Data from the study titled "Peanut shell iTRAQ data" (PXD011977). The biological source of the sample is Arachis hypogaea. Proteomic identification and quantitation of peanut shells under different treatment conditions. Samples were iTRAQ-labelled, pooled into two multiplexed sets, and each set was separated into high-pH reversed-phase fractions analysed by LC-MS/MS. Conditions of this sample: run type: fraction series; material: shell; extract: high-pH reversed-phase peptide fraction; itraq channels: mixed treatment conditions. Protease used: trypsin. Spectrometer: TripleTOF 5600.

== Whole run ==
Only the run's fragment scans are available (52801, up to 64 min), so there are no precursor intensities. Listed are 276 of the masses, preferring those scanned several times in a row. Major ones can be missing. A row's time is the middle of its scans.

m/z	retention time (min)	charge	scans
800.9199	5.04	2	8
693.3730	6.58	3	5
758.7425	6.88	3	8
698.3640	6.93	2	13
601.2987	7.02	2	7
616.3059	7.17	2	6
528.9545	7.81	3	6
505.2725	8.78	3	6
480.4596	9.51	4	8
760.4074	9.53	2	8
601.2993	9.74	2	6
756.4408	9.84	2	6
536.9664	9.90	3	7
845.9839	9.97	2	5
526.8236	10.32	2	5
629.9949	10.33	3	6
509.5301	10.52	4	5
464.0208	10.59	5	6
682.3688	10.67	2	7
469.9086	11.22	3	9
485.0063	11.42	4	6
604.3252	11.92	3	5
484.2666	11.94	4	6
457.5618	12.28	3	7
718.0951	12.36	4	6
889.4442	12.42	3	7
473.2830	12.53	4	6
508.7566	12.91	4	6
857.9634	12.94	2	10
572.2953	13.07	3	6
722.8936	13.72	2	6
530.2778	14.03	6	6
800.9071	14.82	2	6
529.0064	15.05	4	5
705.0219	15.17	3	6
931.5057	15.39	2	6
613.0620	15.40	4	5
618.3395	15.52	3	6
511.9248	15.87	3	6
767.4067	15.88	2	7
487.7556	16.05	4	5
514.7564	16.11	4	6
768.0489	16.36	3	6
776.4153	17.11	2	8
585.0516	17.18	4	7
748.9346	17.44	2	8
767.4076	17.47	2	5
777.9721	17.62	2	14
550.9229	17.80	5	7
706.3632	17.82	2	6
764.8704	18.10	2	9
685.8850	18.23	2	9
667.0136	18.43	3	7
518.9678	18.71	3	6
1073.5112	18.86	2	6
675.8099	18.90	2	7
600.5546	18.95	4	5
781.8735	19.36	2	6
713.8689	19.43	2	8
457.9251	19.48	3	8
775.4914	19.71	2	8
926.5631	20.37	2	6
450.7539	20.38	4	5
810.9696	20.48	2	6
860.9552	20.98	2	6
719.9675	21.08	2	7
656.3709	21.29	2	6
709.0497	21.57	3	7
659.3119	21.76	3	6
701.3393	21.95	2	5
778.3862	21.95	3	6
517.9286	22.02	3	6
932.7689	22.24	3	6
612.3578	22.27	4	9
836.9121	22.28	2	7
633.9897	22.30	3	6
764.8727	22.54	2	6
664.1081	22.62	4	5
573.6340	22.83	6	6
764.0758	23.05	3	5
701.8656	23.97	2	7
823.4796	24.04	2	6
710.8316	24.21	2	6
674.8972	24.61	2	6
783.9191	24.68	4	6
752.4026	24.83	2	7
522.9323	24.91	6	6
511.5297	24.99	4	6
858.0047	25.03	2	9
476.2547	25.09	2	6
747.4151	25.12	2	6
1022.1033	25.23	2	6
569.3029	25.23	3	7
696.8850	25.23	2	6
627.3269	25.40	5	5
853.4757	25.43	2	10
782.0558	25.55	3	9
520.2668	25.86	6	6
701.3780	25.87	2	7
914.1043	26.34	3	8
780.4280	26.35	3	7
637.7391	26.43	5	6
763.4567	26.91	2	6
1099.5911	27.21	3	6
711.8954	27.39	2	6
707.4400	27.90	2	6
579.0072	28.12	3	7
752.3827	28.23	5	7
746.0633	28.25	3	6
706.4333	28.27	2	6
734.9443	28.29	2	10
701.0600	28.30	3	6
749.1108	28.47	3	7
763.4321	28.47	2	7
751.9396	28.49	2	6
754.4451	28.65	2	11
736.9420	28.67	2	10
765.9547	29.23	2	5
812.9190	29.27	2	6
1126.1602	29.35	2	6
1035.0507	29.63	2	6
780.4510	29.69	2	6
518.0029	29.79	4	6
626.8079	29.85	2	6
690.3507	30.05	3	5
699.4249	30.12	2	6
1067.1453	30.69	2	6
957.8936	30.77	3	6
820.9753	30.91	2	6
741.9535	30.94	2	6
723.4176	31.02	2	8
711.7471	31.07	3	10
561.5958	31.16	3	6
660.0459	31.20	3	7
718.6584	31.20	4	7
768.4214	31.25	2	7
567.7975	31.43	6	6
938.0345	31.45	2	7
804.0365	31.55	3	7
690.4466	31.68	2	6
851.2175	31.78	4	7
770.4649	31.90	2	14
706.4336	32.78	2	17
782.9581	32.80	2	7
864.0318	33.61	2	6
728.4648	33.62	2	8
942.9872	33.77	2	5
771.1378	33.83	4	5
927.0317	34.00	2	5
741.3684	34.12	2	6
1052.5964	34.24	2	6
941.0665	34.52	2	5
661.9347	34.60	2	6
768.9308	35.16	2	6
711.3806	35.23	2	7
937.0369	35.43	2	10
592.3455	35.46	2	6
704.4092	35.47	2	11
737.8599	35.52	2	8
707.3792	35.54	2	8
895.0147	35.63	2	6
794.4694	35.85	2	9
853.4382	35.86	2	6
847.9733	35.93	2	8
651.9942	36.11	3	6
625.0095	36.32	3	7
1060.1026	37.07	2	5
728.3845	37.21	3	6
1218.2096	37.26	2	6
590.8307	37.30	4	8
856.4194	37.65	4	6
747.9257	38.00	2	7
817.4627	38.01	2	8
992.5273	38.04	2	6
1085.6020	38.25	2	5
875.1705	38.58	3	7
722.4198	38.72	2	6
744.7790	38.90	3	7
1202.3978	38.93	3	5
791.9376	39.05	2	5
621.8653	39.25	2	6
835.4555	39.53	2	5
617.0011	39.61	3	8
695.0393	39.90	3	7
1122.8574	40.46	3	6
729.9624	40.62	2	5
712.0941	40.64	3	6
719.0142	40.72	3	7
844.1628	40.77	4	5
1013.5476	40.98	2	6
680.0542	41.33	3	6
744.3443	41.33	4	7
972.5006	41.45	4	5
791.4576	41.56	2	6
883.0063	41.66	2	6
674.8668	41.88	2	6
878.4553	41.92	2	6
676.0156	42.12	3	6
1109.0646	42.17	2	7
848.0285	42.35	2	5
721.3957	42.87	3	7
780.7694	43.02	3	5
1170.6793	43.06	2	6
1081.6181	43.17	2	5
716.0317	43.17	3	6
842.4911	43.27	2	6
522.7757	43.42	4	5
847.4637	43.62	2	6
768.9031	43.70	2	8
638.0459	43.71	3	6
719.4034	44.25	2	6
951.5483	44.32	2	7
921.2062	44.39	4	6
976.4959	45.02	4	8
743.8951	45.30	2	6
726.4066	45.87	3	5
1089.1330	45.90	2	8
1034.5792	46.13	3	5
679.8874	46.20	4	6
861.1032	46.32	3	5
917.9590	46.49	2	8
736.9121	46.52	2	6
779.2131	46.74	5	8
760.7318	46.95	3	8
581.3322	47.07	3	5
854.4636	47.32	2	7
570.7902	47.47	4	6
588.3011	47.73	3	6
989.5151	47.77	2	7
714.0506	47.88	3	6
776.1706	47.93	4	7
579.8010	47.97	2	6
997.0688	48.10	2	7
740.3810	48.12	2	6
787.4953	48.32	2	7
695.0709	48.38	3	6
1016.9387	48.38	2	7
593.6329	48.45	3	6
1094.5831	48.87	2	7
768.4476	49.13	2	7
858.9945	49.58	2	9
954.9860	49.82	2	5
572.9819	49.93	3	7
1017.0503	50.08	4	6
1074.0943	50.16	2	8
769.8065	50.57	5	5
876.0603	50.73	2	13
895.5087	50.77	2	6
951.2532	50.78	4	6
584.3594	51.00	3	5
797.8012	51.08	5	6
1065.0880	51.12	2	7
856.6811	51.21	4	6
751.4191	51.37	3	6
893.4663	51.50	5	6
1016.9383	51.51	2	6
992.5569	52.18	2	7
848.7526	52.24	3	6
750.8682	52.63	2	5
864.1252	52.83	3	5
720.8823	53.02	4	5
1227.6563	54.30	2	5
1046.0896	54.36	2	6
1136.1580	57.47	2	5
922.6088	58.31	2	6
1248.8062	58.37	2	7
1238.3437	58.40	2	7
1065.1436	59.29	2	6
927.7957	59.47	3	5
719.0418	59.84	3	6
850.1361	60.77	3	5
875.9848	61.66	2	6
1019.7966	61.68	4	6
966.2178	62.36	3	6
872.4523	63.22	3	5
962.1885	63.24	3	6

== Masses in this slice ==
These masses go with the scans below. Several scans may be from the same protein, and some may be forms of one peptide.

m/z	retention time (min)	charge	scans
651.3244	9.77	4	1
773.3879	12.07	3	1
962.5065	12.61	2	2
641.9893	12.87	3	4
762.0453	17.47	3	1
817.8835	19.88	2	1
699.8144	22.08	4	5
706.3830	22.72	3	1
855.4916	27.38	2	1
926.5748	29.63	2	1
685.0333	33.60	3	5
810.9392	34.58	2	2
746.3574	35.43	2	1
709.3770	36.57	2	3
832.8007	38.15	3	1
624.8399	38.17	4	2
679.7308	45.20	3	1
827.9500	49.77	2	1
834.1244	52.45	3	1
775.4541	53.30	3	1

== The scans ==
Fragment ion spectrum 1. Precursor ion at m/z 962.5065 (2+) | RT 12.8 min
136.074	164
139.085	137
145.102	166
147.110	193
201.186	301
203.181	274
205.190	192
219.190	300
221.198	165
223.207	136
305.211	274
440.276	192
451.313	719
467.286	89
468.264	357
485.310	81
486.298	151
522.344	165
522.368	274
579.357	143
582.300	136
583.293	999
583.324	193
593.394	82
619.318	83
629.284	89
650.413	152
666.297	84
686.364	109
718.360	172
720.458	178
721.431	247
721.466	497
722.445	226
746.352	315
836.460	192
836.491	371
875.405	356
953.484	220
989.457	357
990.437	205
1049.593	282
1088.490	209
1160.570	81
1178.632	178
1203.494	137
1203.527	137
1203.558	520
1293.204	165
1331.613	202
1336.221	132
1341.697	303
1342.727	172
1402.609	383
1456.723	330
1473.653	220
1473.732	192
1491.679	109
Plausible peptides:
- (itraq8)-YDYENVDAGAAK(itraq8): 0.99
Source protein: phosphoglucomutase (alpha-D-glucose-1,6-bisphosphate-dependent) (Ahy_A05g022320, A0A444Z2W0)
Matched peaks:
| m/z | ion |
|---|---|
| 136.07 | Y immonium |
| 305.21 | tag ion |
| 440.28 | a1 |
| 451.31 | y1 |
| 583.29 | b2 |
| 593.39 | y3 |
| 650.41 | y4 |
| 718.36 | a3 |
| 746.35 | b3 |
| 836.49 | y6 |
| 875.41 | b4 |
| 953.48 | p-18(2+) |
| 989.46 | b5 |
| 1049.59 | y8 |
| 1178.63 | y9 |
| 1203.56 | b7 |
| 1331.61 | b9 |
| 1341.70 | y10 |
| 1456.72 | y11 |
| 1473.65 | b11 |

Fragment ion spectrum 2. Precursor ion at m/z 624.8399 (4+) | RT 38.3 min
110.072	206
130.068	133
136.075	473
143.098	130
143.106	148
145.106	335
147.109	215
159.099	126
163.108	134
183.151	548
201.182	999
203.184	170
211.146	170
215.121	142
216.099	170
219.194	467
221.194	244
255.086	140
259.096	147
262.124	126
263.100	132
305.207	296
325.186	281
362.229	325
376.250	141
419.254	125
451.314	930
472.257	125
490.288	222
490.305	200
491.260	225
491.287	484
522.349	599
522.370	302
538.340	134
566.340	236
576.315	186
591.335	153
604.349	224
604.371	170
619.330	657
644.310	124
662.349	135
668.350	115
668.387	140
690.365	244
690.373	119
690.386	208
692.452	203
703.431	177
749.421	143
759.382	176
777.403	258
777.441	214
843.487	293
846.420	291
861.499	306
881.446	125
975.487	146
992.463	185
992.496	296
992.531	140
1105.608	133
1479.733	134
Plausible peptides:
- (itraq8)-GQEASSQILPINFDGLAK(itraq8): 0.99
Source protein: Pyruvate kinase (Ahy_A06g028343, A0A445CQU6)
Matched peaks:
| m/z | ion |
|---|---|
| 305.21 | tag ion |
| 325.19 | int PIN |
| 362.23 | b1 |
| 451.31 | y1 |
| 490.29 | b2 |
| 522.35 | y2 |
| 591.34 | y8(2+) |
| 619.33 | b3 |
| 690.37 | b4 |
| 692.45 | y4 |
| 759.38 | b5-18 |
| 777.40 | b5 |
| 846.42 | b6-18 |
| 992.50 | b7 |

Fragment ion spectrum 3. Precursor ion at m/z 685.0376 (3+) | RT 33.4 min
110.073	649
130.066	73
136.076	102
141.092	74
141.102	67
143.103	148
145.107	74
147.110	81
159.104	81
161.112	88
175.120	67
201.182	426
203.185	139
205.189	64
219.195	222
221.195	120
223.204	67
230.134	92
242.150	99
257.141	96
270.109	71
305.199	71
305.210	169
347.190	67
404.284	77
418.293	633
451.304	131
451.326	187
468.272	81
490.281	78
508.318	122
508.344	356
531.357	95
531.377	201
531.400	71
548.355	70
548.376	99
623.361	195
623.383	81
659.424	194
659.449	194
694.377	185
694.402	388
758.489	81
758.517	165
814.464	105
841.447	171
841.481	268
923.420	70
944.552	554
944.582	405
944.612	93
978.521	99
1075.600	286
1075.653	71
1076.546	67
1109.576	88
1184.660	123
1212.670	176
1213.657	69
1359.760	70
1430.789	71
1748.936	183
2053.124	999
Plausible peptides:
- (itraq8)-ILQVADMHFADGK(itraq8): 0.99
Source protein: Calcineurin-like phosphoesterase domain-containing protein (Ahy_B06g081635, A0A444YLN6)
Matched peaks:
| m/z | ion |
|---|---|
| 110.07 | H immonium |
| 242.15 | int LQ |
| 418.29 | b1 |
| 451.33 | y1 |
| 508.34 | y2 |
| 531.38 | b2 |
| 623.36 | y3 |
| 659.45 | b3 |
| 694.40 | y4 |
| 758.52 | b4 |
| 841.48 | y5 |
| 944.58 | b6 |
| 978.52 | y6 |
| 1075.60 | b7 |
| 1109.58 | y7 |
| 1212.67 | b8 |
| 1359.76 | b9 |
| 1430.79 | b10 |

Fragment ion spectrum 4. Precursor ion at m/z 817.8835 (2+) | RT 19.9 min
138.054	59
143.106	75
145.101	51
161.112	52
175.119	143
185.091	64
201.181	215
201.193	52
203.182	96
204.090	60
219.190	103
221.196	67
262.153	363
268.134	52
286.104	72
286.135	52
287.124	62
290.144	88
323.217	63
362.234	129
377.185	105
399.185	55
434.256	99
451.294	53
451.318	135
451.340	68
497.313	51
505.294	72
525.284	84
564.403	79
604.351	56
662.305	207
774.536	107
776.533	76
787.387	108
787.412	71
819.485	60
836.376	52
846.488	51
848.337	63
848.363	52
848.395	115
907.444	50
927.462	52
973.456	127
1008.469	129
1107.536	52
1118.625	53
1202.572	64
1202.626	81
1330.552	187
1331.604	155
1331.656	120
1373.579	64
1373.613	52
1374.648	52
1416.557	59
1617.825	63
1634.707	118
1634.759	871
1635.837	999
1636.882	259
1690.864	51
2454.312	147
Plausible peptides:
- (itraq8)-GYFDADLGDDSR: 0.99
Source protein: Probable alanine--tRNA ligase, chloroplastic (Ahy_A06g030688, A0A445CX28)
Matched peaks:
| m/z | ion |
|---|---|
| 175.12 | y1 |
| 262.15 | y2 |
| 362.23 | b1 |
| 377.19 | y3 |
| 662.31 | y6 |
| 787.39 | b4 |
| 848.36 | y8 |
| 973.46 | b6 |
| 1373.61 | b10 |
| 1634.76 | p |

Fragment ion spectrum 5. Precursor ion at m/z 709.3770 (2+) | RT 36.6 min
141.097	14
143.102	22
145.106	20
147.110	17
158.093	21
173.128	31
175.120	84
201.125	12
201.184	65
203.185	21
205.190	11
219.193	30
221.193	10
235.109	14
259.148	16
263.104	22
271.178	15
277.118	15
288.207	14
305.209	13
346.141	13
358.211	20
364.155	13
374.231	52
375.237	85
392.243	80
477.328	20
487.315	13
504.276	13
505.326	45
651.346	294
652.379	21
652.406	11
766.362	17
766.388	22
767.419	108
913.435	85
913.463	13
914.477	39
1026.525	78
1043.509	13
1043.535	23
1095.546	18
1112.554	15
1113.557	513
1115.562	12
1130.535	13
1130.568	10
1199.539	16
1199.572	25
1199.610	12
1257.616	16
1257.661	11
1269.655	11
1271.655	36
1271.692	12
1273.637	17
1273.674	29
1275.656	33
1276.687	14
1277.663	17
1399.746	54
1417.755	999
Plausible peptides:
- (itraq8)-SIFDFESIR: 0.99
Source protein: phosphoglucomutase (alpha-D-glucose-1,6-bisphosphate-dependent) (Ahy_A05g022320, A0A444Z2W0)
Matched peaks:
| m/z | ion |
|---|---|
| 158.09 | y1-17 |
| 175.12 | y1 |
| 271.18 | y2-17 |
| 288.21 | y2 |
| 358.21 | y3-17 |
| 375.24 | y3 |
| 392.24 | b1 |
| 477.33 | a2 |
| 487.32 | b2-18 |
| 504.28 | y4 |
| 505.33 | b2 |
| 651.35 | y5 |
| 652.41 | b3 |
| 766.36 | y6 |
| 767.42 | b4 |
| 913.44 | y7 |
| 914.48 | b5 |
| 1026.53 | y8 |
| 1043.54 | b6 |
| 1112.55 | b7-18 |
| 1130.57 | b7 |
| 1417.76 | p |

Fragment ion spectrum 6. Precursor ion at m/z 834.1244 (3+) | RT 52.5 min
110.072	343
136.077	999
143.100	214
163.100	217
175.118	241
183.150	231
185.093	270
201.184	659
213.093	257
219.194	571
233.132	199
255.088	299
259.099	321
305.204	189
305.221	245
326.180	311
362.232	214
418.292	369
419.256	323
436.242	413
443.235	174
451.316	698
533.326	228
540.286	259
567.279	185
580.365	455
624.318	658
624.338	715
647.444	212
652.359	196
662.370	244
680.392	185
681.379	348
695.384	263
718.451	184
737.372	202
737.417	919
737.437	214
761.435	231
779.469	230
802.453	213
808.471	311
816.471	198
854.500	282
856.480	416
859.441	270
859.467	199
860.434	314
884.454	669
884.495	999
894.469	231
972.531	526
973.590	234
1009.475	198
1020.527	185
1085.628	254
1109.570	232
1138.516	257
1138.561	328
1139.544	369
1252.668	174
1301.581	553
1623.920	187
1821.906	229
Plausible peptides:
- (itraq8)-GFDLFITTAPIPDLN(deam)EK(itraq8): 0.99
Source protein: PPIase cyclophilin-type domain-containing protein (Ahy_B09g098852, A0A444XSF3)
Matched peaks:
| m/z | ion |
|---|---|
| 362.23 | b1 |
| 451.32 | y1 |
| 580.37 | y2 |
| 624.34 | b3 |
| 695.38 | y3 |
| 737.42 | b4 |
| 808.47 | y4 |
| 884.50 | b5 |
| 1252.67 | b9-18 |

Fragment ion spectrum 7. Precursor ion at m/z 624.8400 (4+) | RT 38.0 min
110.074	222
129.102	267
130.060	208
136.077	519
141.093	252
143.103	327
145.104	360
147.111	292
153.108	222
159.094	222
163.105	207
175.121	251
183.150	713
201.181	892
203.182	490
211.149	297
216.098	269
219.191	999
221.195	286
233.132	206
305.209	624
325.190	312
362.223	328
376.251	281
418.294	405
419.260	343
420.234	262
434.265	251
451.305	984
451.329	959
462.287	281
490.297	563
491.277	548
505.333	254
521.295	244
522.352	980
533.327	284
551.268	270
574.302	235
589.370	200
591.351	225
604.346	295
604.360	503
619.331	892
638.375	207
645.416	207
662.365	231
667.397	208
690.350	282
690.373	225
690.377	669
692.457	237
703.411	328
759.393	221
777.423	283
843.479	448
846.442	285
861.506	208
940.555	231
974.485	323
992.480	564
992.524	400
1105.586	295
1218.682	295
Same precursor as scan 2 and at about the same time. Shared peaks include that scan's b2, b3, b4, b7, y2 and y4.
Plausible peptides:
- (itraq8)-GQEASSQILPINFDGLAK(itraq8): 0.99
Source protein: Pyruvate kinase (Ahy_A06g028343, A0A445CQU6)
Matched peaks:
| m/z | ion |
|---|---|
| 325.19 | int PIN |
| 490.30 | b2 |
| 505.33 | y2-17 |
| 522.35 | y2 |
| 591.35 | y8(2+) |
| 619.33 | b3 |
| 690.37 | b4 |
| 692.46 | y4 |
| 759.39 | b5-18 |
| 846.44 | b6-18 |
| 974.49 | b7-18 |
| 992.48 | b7 |
| 1105.59 | b8 |
| 1218.68 | b9 |

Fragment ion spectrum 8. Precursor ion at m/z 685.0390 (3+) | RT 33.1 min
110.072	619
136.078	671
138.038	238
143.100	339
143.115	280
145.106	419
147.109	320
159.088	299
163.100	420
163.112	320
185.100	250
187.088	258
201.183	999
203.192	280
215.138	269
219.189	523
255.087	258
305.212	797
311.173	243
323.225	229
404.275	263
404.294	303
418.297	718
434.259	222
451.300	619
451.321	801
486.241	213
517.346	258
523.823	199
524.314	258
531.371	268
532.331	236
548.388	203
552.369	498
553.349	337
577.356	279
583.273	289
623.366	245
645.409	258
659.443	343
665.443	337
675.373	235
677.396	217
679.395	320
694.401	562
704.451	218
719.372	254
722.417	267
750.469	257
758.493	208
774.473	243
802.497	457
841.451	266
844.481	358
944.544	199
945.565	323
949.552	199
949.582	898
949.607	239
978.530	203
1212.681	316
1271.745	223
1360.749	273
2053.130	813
The same precursor as scan 3 and at about the same time. Shared peaks include that scan's b1, b2, b3, b8, y1, y3, y4 and y6.
Plausible peptides:
- (itraq8)-ILQVADMHFADGK(itraq8): 0.99
Source protein: Calcineurin-like phosphoesterase domain-containing protein (Ahy_B06g081635, A0A444YLN6)
Matched peaks:
| m/z | ion |
|---|---|
| 110.07 | H immonium |
| 305.21 | tag ion |
| 418.30 | b1 |
| 451.32 | y1 |
| 531.37 | b2 |
| 623.37 | y3 |
| 659.44 | b3 |
| 694.40 | y4 |
| 758.49 | b4 |
| 978.53 | y6 |
| 1212.68 | b8 |
| 2053.13 | p |

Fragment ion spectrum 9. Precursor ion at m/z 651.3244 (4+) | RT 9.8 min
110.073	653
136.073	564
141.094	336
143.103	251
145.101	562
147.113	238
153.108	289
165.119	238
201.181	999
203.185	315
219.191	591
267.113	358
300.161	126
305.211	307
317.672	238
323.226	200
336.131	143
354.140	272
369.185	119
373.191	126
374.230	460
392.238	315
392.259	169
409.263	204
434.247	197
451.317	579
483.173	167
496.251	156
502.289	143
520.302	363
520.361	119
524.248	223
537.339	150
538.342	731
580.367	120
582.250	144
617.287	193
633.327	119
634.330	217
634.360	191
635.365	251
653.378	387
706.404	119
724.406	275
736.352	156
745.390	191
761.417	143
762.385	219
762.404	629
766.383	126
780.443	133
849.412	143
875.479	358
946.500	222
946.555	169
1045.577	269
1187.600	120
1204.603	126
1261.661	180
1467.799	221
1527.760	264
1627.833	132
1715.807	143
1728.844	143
Plausible peptides:
- (itraq8)-SQNQLAVSEHETSYADSK(itraq8): 0.99
Source protein: PPIase cyclophilin-type domain-containing protein (Ahy_B09g098852, A0A444XSF3)
Matched peaks:
| m/z | ion |
|---|---|
| 110.07 | H immonium |
| 136.07 | Y immonium |
| 305.21 | tag ion |
| 354.14 | int SEH |
| 392.24 | b1 |
| 451.32 | y1 |
| 502.29 | b2-18 |
| 520.30 | b2 |
| 538.34 | y2 |
| 634.33 | b3 |
| 635.37 | y3-18 |
| 653.38 | y3 |
| 706.40 | y4-18 |
| 724.41 | y4 |
| 745.39 | b4-17 |
| 762.40 | b4 |
| 849.41 | b13-18(2+) |
| 875.48 | b5 |
| 1045.58 | b7 |
| 1204.60 | y8 |
| 1261.66 | b9 |
| 1527.76 | b11 |
| 1715.81 | b13 |

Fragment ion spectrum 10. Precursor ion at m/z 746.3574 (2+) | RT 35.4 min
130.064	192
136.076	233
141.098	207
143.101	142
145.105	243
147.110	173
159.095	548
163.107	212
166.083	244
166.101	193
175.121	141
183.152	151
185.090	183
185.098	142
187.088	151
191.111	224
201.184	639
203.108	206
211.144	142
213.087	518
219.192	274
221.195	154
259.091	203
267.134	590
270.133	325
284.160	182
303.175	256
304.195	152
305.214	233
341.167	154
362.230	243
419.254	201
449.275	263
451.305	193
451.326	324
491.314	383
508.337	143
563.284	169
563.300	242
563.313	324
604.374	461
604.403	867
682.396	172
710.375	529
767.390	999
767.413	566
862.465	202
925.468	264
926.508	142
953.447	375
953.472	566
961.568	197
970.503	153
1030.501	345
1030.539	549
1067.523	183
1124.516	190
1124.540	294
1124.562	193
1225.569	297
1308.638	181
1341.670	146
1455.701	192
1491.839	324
Plausible peptides:
- (itraq8)-GSNFGWNGTTF: 0.99
Source protein: Macrophage migration inhibitory factor (Ahy_B02g061365, A0A445AL00)
Matched peaks:
| m/z | ion |
|---|---|
| 267.13 | y2 |
| 305.21 | tag ion |
| 362.23 | b1 |
| 449.28 | b2 |
| 563.31 | b3 |
| 710.38 | b4 |
| 767.39 | b5 |
| 953.47 | b6 |
| 1067.52 | b7 |
| 1124.54 | b8 |
| 1225.57 | b9 |
| 1308.64 | b10-18 |

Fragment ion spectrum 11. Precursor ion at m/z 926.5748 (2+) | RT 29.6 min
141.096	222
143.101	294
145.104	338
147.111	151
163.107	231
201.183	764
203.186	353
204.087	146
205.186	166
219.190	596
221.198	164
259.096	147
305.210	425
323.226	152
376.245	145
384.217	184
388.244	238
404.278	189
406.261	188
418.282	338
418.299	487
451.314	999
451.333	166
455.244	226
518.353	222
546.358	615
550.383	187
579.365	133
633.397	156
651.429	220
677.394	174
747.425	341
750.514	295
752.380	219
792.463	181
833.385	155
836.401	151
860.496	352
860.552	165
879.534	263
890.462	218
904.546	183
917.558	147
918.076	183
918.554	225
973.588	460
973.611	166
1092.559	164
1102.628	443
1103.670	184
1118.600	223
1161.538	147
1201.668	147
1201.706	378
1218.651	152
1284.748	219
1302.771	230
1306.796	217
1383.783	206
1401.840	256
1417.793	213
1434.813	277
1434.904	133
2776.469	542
Plausible peptides:
- (itraq8)-LQSNLLEVTVK(itraq8): 0.99
Source protein: C2 domain-containing protein (Ahy_A03g015848, A0A445E1M6)
Matched peaks:
| m/z | ion |
|---|---|
| 305.21 | tag ion |
| 418.30 | b1 |
| 451.31 | y1 |
| 518.35 | a2 |
| 546.36 | b2 |
| 550.38 | y2 |
| 633.40 | b3 |
| 651.43 | y3 |
| 747.43 | b4 |
| 750.51 | y4 |
| 879.53 | y5 |
| 917.56 | p-18(2+) |
| 918.08 | p-17(2+) |
| 973.59 | b6 |
| 1102.63 | b7 |
| 1201.71 | b8 |
| 1284.75 | b9-18 |
| 1302.77 | b9 |
| 1306.80 | y9 |
| 1401.84 | b10 |
| 1417.79 | y10-17 |

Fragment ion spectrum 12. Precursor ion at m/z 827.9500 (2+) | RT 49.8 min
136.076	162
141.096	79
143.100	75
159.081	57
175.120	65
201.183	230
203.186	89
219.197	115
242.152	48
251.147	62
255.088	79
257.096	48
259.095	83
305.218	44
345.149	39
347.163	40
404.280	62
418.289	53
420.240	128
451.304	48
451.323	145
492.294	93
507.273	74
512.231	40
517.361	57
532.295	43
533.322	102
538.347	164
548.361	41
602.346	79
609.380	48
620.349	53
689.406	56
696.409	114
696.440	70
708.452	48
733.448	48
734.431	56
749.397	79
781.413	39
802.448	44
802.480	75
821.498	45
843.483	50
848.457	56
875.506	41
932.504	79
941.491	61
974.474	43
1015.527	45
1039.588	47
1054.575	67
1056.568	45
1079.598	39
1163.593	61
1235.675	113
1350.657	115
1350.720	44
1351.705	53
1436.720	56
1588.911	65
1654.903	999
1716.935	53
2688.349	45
Plausible peptides:
- (itraq8)-DSIEVLSDFLGR: 0.90
Source protein: Peptidase M3A/M3B catalytic domain-containing protein (Ahy_B10g101669, A0A444X075)
Matched peaks:
| m/z | ion |
|---|---|
| 175.12 | y1 |
| 420.24 | b1 |
| 492.29 | y4 |
| 507.27 | b2 |
| 602.35 | b3-18 |
| 620.35 | b3 |
| 749.40 | b4 |
| 848.46 | b5 |
| 1163.59 | b8 |
| 1235.68 | y11 |
| 1654.90 | p |

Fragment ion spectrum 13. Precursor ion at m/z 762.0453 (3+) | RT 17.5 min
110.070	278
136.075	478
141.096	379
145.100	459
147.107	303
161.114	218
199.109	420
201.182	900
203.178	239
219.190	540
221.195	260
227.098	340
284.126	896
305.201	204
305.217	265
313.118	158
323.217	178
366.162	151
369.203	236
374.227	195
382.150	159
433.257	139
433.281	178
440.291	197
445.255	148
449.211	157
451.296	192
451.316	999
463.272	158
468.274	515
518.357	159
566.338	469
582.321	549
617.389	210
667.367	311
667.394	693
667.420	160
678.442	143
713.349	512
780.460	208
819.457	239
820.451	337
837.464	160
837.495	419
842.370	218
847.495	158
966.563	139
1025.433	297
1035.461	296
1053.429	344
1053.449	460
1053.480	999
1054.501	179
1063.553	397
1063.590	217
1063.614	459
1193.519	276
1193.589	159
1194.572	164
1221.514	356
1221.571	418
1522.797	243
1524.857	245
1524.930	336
Plausible peptides:
- (itraq8)-YNMEN(-nh3)GGPAPEGITDK(itraq8): 0.70
- something else: 0.30
Source protein: phosphoglucomutase (alpha-D-glucose-1,6-bisphosphate-dependent) (Ahy_A05g022320, A0A444Z2W0), if the peptide is right
Matched peaks:
| m/z | ion |
|---|---|
| 136.08 | Y immonium |
| 451.32 | y1 |
| 468.27 | b1 |
| 566.34 | y2 |
| 582.32 | b2 |
| 667.39 | y3 |
| 713.35 | b3 |
| 837.50 | y5 |
| 1035.46 | b7-18 |
| 1053.45 | b7 |
| 1063.59 | y7 |
| 1221.57 | b9 |

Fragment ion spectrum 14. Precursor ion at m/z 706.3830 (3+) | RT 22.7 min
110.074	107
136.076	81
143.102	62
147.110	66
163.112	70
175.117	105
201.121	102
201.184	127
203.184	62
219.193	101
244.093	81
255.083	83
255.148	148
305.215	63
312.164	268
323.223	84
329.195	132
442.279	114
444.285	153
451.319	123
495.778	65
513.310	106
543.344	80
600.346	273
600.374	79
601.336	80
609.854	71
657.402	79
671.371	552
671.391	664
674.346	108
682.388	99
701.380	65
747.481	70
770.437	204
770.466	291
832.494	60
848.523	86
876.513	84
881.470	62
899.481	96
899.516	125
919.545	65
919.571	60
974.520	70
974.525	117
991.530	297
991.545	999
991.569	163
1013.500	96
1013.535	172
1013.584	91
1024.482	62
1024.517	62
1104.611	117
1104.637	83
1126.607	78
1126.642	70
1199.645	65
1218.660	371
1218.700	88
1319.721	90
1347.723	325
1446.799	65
Plausible peptides:
- (itraq8)-RVNTTDLNEVASAIGPR: 0.99
Source protein: Cystathionine beta-lyase, chloroplastic (Ahy_A06g026877, A0A445CM19)
Matched peaks:
| m/z | ion |
|---|---|
| 175.12 | y1 |
| 244.09 | int NE |
| 255.15 | y2-17 |
| 305.22 | tag ion |
| 312.16 | y3-17 |
| 329.20 | y3 |
| 442.28 | y4 |
| 513.31 | y5 |
| 600.35 | y6 |
| 601.34 | b8-17(2+) |
| 657.40 | b3-17 |
| 671.39 | y7 |
| 770.47 | y8 |
| 848.52 | a5 |
| 876.51 | b5 |
| 881.47 | y9-18 |
| 899.48 | y9 |
| 974.52 | b6-17 |
| 991.55 | b6 |
| 1013.54 | y10 |
| 1104.64 | b7 |
| 1126.61 | y11 |
| 1218.66 | b8 |
| 1319.72 | a9 |
| 1347.72 | b9 |
| 1446.80 | b10 |

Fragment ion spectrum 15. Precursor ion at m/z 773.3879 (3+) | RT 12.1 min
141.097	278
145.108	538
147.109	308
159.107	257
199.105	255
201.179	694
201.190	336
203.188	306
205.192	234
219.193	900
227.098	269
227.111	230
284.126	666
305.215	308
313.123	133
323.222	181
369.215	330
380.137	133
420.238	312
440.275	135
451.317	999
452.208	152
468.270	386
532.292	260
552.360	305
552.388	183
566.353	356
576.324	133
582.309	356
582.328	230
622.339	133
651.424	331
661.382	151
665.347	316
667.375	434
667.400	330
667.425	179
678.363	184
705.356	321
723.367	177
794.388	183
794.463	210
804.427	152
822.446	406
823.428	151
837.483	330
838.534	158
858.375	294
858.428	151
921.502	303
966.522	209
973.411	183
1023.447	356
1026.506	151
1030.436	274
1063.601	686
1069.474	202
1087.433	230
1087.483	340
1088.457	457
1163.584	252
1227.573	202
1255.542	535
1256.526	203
Plausible peptides:
- (itraq8)-YNM(ox)EN(deam)GGPAPEGITDK(itraq8): 0.99
Source protein: phosphoglucomutase (alpha-D-glucose-1,6-bisphosphate-dependent) (Ahy_A05g022320, A0A444Z2W0)
Matched peaks:
| m/z | ion |
|---|---|
| 440.28 | a1 |
| 451.32 | y1 |
| 452.21 | int PAPEG |
| 468.27 | b1 |
| 532.29 | y7(2+) |
| 566.35 | y2 |
| 582.33 | b2 |
| 665.35 | b3-64 |
| 667.40 | y3 |
| 794.39 | b4-64 |
| 837.48 | y5 |
| 858.38 | b4 |
| 966.52 | y6 |
| 973.41 | b5 |
| 1030.44 | b6 |
| 1063.60 | y7 |
| 1069.47 | b7-18 |
| 1087.48 | b7 |
| 1255.54 | b9 |

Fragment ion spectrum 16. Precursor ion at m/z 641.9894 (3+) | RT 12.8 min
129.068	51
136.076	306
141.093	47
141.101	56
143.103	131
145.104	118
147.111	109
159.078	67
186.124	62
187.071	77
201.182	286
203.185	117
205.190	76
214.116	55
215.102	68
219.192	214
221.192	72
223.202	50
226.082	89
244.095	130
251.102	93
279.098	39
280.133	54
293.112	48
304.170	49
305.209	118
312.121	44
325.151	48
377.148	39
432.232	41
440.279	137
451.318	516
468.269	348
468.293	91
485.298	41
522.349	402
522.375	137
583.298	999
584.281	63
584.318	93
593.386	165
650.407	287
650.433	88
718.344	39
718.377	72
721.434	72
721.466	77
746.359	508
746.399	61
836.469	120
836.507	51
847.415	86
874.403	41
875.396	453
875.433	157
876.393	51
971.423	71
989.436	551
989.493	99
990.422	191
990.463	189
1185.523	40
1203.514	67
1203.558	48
Same neutral mass as scan 1, at another charge and at about the same time. Shared peaks include scan 1's b2, b3, b4, b5, y1, y3 and y4.
Plausible peptides:
- (itraq8)-YDYENVDAGAAK(itraq8): 0.99
Source protein: phosphoglucomutase (alpha-D-glucose-1,6-bisphosphate-dependent) (Ahy_A05g022320, A0A444Z2W0)
Matched peaks:
| m/z | ion |
|---|---|
| 136.08 | Y immonium |
| 186.12 | int NV-28 |
| 187.07 | int DA |
| 214.12 | int NV |
| 215.10 | int VD |
| 293.11 | int YE |
| 305.21 | tag ion |
| 440.28 | a1 |
| 451.32 | y1 |
| 468.27 | b1 |
| 522.35 | y2 |
| 583.30 | b2 |
| 593.39 | y3 |
| 650.41 | y4 |
| 721.43 | y5 |
| 746.36 | b3 |
| 836.47 | y6 |
| 875.40 | b4 |
| 876.39 | b4+i |
| 971.42 | b5-18 |
| 989.44 | b5 |
| 1185.52 | b7-18 |

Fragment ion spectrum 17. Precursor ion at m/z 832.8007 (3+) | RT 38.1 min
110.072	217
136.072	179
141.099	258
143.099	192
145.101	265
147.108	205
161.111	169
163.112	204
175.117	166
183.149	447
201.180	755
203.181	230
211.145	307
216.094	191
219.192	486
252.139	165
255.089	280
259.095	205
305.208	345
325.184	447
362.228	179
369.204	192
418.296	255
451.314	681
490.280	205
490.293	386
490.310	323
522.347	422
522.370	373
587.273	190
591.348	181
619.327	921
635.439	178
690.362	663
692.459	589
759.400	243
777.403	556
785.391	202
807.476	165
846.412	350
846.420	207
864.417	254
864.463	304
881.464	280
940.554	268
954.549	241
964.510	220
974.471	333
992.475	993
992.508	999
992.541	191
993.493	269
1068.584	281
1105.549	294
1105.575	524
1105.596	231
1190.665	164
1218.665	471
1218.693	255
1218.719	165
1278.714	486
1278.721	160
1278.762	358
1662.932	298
Same neutral mass as scan 7, at another charge and at about the same time. The peaks in common include that scan's b2, b3, b4, b8, b9, y2, y4 and y8(2+).
Plausible peptides:
- (itraq8)-GQEASSQILPINFDGLAK(itraq8): 0.99
Source protein: Pyruvate kinase (Ahy_A06g028343, A0A445CQU6)
Matched peaks:
| m/z | ion |
|---|---|
| 305.21 | tag ion |
| 325.18 | int PIN |
| 362.23 | b1 |
| 451.31 | y1 |
| 490.29 | b2 |
| 522.35 | y2 |
| 591.35 | y8(2+) |
| 619.33 | b3 |
| 635.44 | y3 |
| 690.36 | b4 |
| 692.46 | y4 |
| 759.40 | b5-18 |
| 777.40 | b5 |
| 807.48 | y5 |
| 846.42 | b6-18 |
| 864.42 | b6 |
| 954.55 | y6 |
| 974.47 | b7-18 |
| 992.51 | b7 |
| 1068.58 | y7 |
| 1105.58 | b8 |
| 1190.67 | a9 |
| 1218.67 | b9 |
| 1278.72 | y9 |

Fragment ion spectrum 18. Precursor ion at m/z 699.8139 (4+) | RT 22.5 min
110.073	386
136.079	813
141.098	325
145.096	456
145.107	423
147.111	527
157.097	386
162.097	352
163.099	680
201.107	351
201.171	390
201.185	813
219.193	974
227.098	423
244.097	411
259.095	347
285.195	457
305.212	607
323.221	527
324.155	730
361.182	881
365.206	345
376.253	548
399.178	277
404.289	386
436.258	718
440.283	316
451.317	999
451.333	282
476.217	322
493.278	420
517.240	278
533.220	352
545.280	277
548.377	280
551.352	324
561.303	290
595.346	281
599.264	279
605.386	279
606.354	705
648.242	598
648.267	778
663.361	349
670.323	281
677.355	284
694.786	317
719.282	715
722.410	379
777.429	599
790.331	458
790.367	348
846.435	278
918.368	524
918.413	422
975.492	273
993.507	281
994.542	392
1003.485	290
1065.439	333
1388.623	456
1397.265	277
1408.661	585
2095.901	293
Plausible peptides:
- (itraq8)-MGLGNSETQGEPPEFGAAADGDADR: 0.99
Source protein: phosphoglucomutase (alpha-D-glucose-1,6-bisphosphate-dependent) (Ahy_A05g022320, A0A444Z2W0)
Matched peaks:
| m/z | ion |
|---|---|
| 244.10 | int ADG |
| 305.21 | tag ion |
| 361.18 | y3 |
| 436.26 | b1 |
| 476.22 | y4 |
| 493.28 | b2 |
| 606.35 | b3 |
| 648.27 | y6 |
| 719.28 | y7 |
| 777.43 | b5 |
| 790.33 | y8 |
| 846.44 | b6-18 |
| 918.41 | y10 |
| 975.49 | b7-18 |
| 993.51 | b7 |
| 1065.44 | y11 |
| 1388.62 | y14 |
| 1408.66 | b11 |

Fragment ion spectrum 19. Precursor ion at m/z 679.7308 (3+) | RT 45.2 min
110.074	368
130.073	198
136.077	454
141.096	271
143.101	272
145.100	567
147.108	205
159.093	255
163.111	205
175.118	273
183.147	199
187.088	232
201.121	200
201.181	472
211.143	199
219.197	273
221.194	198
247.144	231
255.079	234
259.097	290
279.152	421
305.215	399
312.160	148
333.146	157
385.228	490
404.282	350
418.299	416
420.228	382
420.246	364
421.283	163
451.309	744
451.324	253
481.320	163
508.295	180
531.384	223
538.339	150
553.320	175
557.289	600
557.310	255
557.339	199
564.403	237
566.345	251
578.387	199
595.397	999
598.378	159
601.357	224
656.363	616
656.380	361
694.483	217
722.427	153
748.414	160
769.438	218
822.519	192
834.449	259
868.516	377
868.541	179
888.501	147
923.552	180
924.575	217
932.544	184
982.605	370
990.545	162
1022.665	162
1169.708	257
Plausible peptides:
- (itraq8)-DHVLVFVTQVPPLLR: 0.99
Source protein: Importin N-terminal domain-containing protein (Ahy_A04g017260, A0A445DAJ0)
Matched peaks:
| m/z | ion |
|---|---|
| 175.12 | y1 |
| 279.15 | b2(2+) |
| 385.23 | b4(2+) |
| 420.25 | b1 |
| 421.28 | int PPLL |
| 481.32 | y4-17 |
| 508.30 | b6(2+) |
| 557.29 | b2 |
| 595.40 | y5 |
| 656.36 | b3 |
| 769.44 | b4 |
| 822.52 | y7 |
| 868.52 | b5 |
| 923.55 | y8 |
| 1169.71 | y10 |

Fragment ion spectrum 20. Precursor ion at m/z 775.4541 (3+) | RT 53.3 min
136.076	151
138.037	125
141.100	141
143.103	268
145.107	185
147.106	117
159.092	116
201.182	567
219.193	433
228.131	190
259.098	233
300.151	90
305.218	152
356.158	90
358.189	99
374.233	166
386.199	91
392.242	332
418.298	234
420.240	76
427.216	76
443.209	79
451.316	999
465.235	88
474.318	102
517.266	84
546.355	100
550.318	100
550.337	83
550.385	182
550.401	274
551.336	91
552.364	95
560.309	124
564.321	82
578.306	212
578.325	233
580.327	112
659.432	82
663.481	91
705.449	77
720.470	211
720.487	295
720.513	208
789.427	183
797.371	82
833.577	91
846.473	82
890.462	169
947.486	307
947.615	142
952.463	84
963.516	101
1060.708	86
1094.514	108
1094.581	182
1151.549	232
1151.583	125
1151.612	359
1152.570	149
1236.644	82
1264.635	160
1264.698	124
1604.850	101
Plausible peptides:
- (itraq8)-SWPNTGFGILNLGLVK(itraq8): 0.99
Source protein: DUF6817 domain-containing protein (Ahy_A02g005025, A0A445E5H2)
Matched peaks:
| m/z | ion |
|---|---|
| 159.09 | W immonium |
| 392.24 | b1 |
| 451.32 | y1 |
| 474.32 | y6(2+) |
| 550.34 | a2 |
| 550.39 | y2 |
| 560.31 | b2-18 |
| 578.33 | b2 |
| 663.48 | y3 |
| 720.49 | y4 |
| 789.43 | b4 |
| 833.58 | y5 |
| 890.46 | b5 |
| 947.49 | b6 |
| 947.62 | y6 |
| 1060.71 | y7 |
| 1151.58 | b8 |
| 1604.85 | b12 |

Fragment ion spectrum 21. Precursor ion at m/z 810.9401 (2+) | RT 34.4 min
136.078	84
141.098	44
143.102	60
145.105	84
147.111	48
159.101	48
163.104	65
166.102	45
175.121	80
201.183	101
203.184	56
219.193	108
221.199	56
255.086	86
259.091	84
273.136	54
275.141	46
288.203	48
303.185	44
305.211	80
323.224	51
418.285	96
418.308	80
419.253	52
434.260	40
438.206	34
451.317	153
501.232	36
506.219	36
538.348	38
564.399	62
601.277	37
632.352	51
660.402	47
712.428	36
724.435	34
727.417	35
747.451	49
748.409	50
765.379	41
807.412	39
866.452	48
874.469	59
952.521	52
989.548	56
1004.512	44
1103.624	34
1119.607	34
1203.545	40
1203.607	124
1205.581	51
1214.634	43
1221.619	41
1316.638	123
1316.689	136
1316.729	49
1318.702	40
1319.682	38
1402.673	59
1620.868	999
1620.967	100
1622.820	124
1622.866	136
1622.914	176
Plausible peptides:
- (itraq8)-LAEEIEENTLR: 0.90
Source protein: XS domain-containing protein (Ahy_A03g011363, A0A445DQL1)
Matched peaks:
| m/z | ion |
|---|---|
| 175.12 | y1 |
| 288.20 | y2 |
| 632.35 | y5 |
| 874.47 | y7 |
| 989.55 | b6 |
| 1203.61 | y10 |
| 1214.63 | b8-18 |
| 1316.64 | b9-17 |

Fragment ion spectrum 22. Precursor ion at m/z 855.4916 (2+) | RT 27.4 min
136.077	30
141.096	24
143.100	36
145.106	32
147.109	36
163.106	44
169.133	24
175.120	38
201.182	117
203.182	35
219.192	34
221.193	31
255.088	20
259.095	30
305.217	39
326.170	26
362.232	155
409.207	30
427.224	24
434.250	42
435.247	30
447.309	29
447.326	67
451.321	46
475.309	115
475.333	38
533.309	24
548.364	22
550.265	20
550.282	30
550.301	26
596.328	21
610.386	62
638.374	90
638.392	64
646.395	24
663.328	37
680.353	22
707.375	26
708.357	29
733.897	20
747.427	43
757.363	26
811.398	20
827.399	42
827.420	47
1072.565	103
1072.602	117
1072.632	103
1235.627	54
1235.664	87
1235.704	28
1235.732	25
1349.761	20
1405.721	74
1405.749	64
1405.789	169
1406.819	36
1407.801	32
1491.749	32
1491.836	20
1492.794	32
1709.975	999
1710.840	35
Plausible peptides:
- (itraq8)-GLYPVETITTVGR: 0.99
Source protein: Pyruvate kinase (Ahy_A06g028343, A0A445CQU6)
Matched peaks:
| m/z | ion |
|---|---|
| 136.08 | Y immonium |
| 175.12 | y1 |
| 326.17 | int PVE |
| 362.23 | b1 |
| 447.33 | a2 |
| 475.31 | b2 |
| 533.31 | y5 |
| 610.39 | a3 |
| 638.37 | b3 |
| 646.40 | y6 |
| 747.43 | y7 |
| 1072.60 | y10 |
| 1235.66 | y11 |
| 1709.98 | p |

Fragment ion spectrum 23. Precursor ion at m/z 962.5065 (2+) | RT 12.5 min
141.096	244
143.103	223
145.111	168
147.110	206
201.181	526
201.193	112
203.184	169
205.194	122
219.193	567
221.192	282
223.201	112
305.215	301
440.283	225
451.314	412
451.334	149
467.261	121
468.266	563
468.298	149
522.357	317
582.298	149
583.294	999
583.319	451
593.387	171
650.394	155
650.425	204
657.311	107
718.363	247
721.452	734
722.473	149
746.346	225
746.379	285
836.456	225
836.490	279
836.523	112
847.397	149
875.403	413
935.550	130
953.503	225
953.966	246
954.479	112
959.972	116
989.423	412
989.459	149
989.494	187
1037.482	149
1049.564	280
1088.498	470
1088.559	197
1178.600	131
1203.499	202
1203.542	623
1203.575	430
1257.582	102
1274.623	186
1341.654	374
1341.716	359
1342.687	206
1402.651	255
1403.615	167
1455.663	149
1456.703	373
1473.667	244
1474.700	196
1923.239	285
The same precursor as scan 1 and at about the same time. The peaks in common include that scan's b7, b11, y1, y3, y4, y6, y10 and y11.
Plausible peptides:
- (itraq8)-YDYENVDAGAAK(itraq8): 0.99
Source protein: phosphoglucomutase (alpha-D-glucose-1,6-bisphosphate-dependent) (Ahy_A05g022320, A0A444Z2W0)
Matched peaks:
| m/z | ion |
|---|---|
| 305.22 | tag ion |
| 440.28 | a1 |
| 451.31 | y1 |
| 522.36 | y2 |
| 583.29 | b2 |
| 593.39 | y3 |
| 650.43 | y4 |
| 718.36 | a3 |
| 721.45 | y5 |
| 746.38 | b3 |
| 836.49 | y6 |
| 875.40 | b4 |
| 935.55 | y7 |
| 953.50 | p-18(2+) |
| 989.46 | b5 |
| 1203.54 | b7 |
| 1257.58 | b8-17 |
| 1341.72 | y10 |
| 1402.65 | b10 |
| 1455.66 | b11-18 |
| 1456.70 | y11 |
| 1473.67 | b11 |

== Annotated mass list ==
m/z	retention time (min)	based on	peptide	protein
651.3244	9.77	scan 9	(itraq8)-SQNQLAVSEHETSYADSK(itraq8)	PPIase cyclophilin-type domain-containing protein (A0A444XSF3)
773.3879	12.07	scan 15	(itraq8)-YNM(ox)EN(deam)GGPAPEGITDK(itraq8)	phosphoglucomutase (alpha-D-glucose-1,6-bisphosphate-dependent) (A0A444Z2W0)
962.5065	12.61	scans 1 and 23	(itraq8)-YDYENVDAGAAK(itraq8)	phosphoglucomutase (alpha-D-glucose-1,6-bisphosphate-dependent) (A0A444Z2W0)
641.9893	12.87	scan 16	(itraq8)-YDYENVDAGAAK(itraq8)	phosphoglucomutase (alpha-D-glucose-1,6-bisphosphate-dependent) (A0A444Z2W0)
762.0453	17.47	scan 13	(itraq8)-YNMEN(-nh3)GGPAPEGITDK(itraq8) (uncertain)	phosphoglucomutase (alpha-D-glucose-1,6-bisphosphate-dependent) (A0A444Z2W0), if the peptide is right
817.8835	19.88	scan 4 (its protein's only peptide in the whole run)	(itraq8)-GYFDADLGDDSR	Probable alanine--tRNA ligase, chloroplastic (A0A445CX28) (rests on one peptide)
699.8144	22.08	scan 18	(itraq8)-MGLGNSETQGEPPEFGAAADGDADR	phosphoglucomutase (alpha-D-glucose-1,6-bisphosphate-dependent) (A0A444Z2W0)
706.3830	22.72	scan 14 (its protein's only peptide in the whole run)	(itraq8)-RVNTTDLNEVASAIGPR	Cystathionine beta-lyase, chloroplastic (A0A445CM19) (rests on one peptide)
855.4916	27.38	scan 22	(itraq8)-GLYPVETITTVGR	Pyruvate kinase (A0A445CQU6)
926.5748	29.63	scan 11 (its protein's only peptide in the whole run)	(itraq8)-LQSNLLEVTVK(itraq8)	C2 domain-containing protein (A0A445E1M6) (rests on one peptide)
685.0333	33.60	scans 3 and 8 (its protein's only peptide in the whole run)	(itraq8)-ILQVADMHFADGK(itraq8)	Calcineurin-like phosphoesterase domain-containing protein (A0A444YLN6) (rests on one peptide)
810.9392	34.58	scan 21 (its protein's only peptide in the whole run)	(itraq8)-LAEEIEENTLR	XS domain-containing protein (A0A445DQL1) (rests on one peptide)
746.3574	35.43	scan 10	(itraq8)-GSNFGWNGTTF	Macrophage migration inhibitory factor (A0A445AL00)
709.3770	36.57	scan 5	(itraq8)-SIFDFESIR	phosphoglucomutase (alpha-D-glucose-1,6-bisphosphate-dependent) (A0A444Z2W0)
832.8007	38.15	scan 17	(itraq8)-GQEASSQILPINFDGLAK(itraq8)	Pyruvate kinase (A0A445CQU6)
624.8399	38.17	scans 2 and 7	(itraq8)-GQEASSQILPINFDGLAK(itraq8)	Pyruvate kinase (A0A445CQU6)
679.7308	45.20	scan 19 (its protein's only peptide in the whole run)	(itraq8)-DHVLVFVTQVPPLLR	Importin N-terminal domain-containing protein (A0A445DAJ0) (rests on one peptide)
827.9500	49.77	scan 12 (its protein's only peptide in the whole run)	(itraq8)-DSIEVLSDFLGR	Peptidase M3A/M3B catalytic domain-containing protein (A0A444X075) (rests on one peptide)
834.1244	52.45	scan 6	(itraq8)-GFDLFITTAPIPDLN(deam)EK(itraq8)	PPIase cyclophilin-type domain-containing protein (A0A444XSF3)
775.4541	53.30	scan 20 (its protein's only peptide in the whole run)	(itraq8)-SWPNTGFGILNLGLVK(itraq8)	DUF6817 domain-containing protein (A0A445E5H2) (rests on one peptide)

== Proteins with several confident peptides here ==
- Scans 1, 5, 15, 16, 18 and 23: 4 peptides of phosphoglucomutase (alpha-D-glucose-1,6-bisphosphate-dependent) (Ahy_A05g022320, A0A444Z2W0). These scans cover residues 138-153, 207-215, 281-305 and 447-458 of its 582 residues. Scan 13 may belong here too.
- Scans 2, 7, 17 and 22: 2 peptides of Pyruvate kinase (Ahy_A06g028343, A0A445CQU6). These scans cover residues 123-140 and 353-365 of its 542 residues.
- Scans 6 and 9: 2 peptides of PPIase cyclophilin-type domain-containing protein (Ahy_B09g098852, A0A444XSF3). These scans cover residues 73-90 and 180-196 of its 254 residues.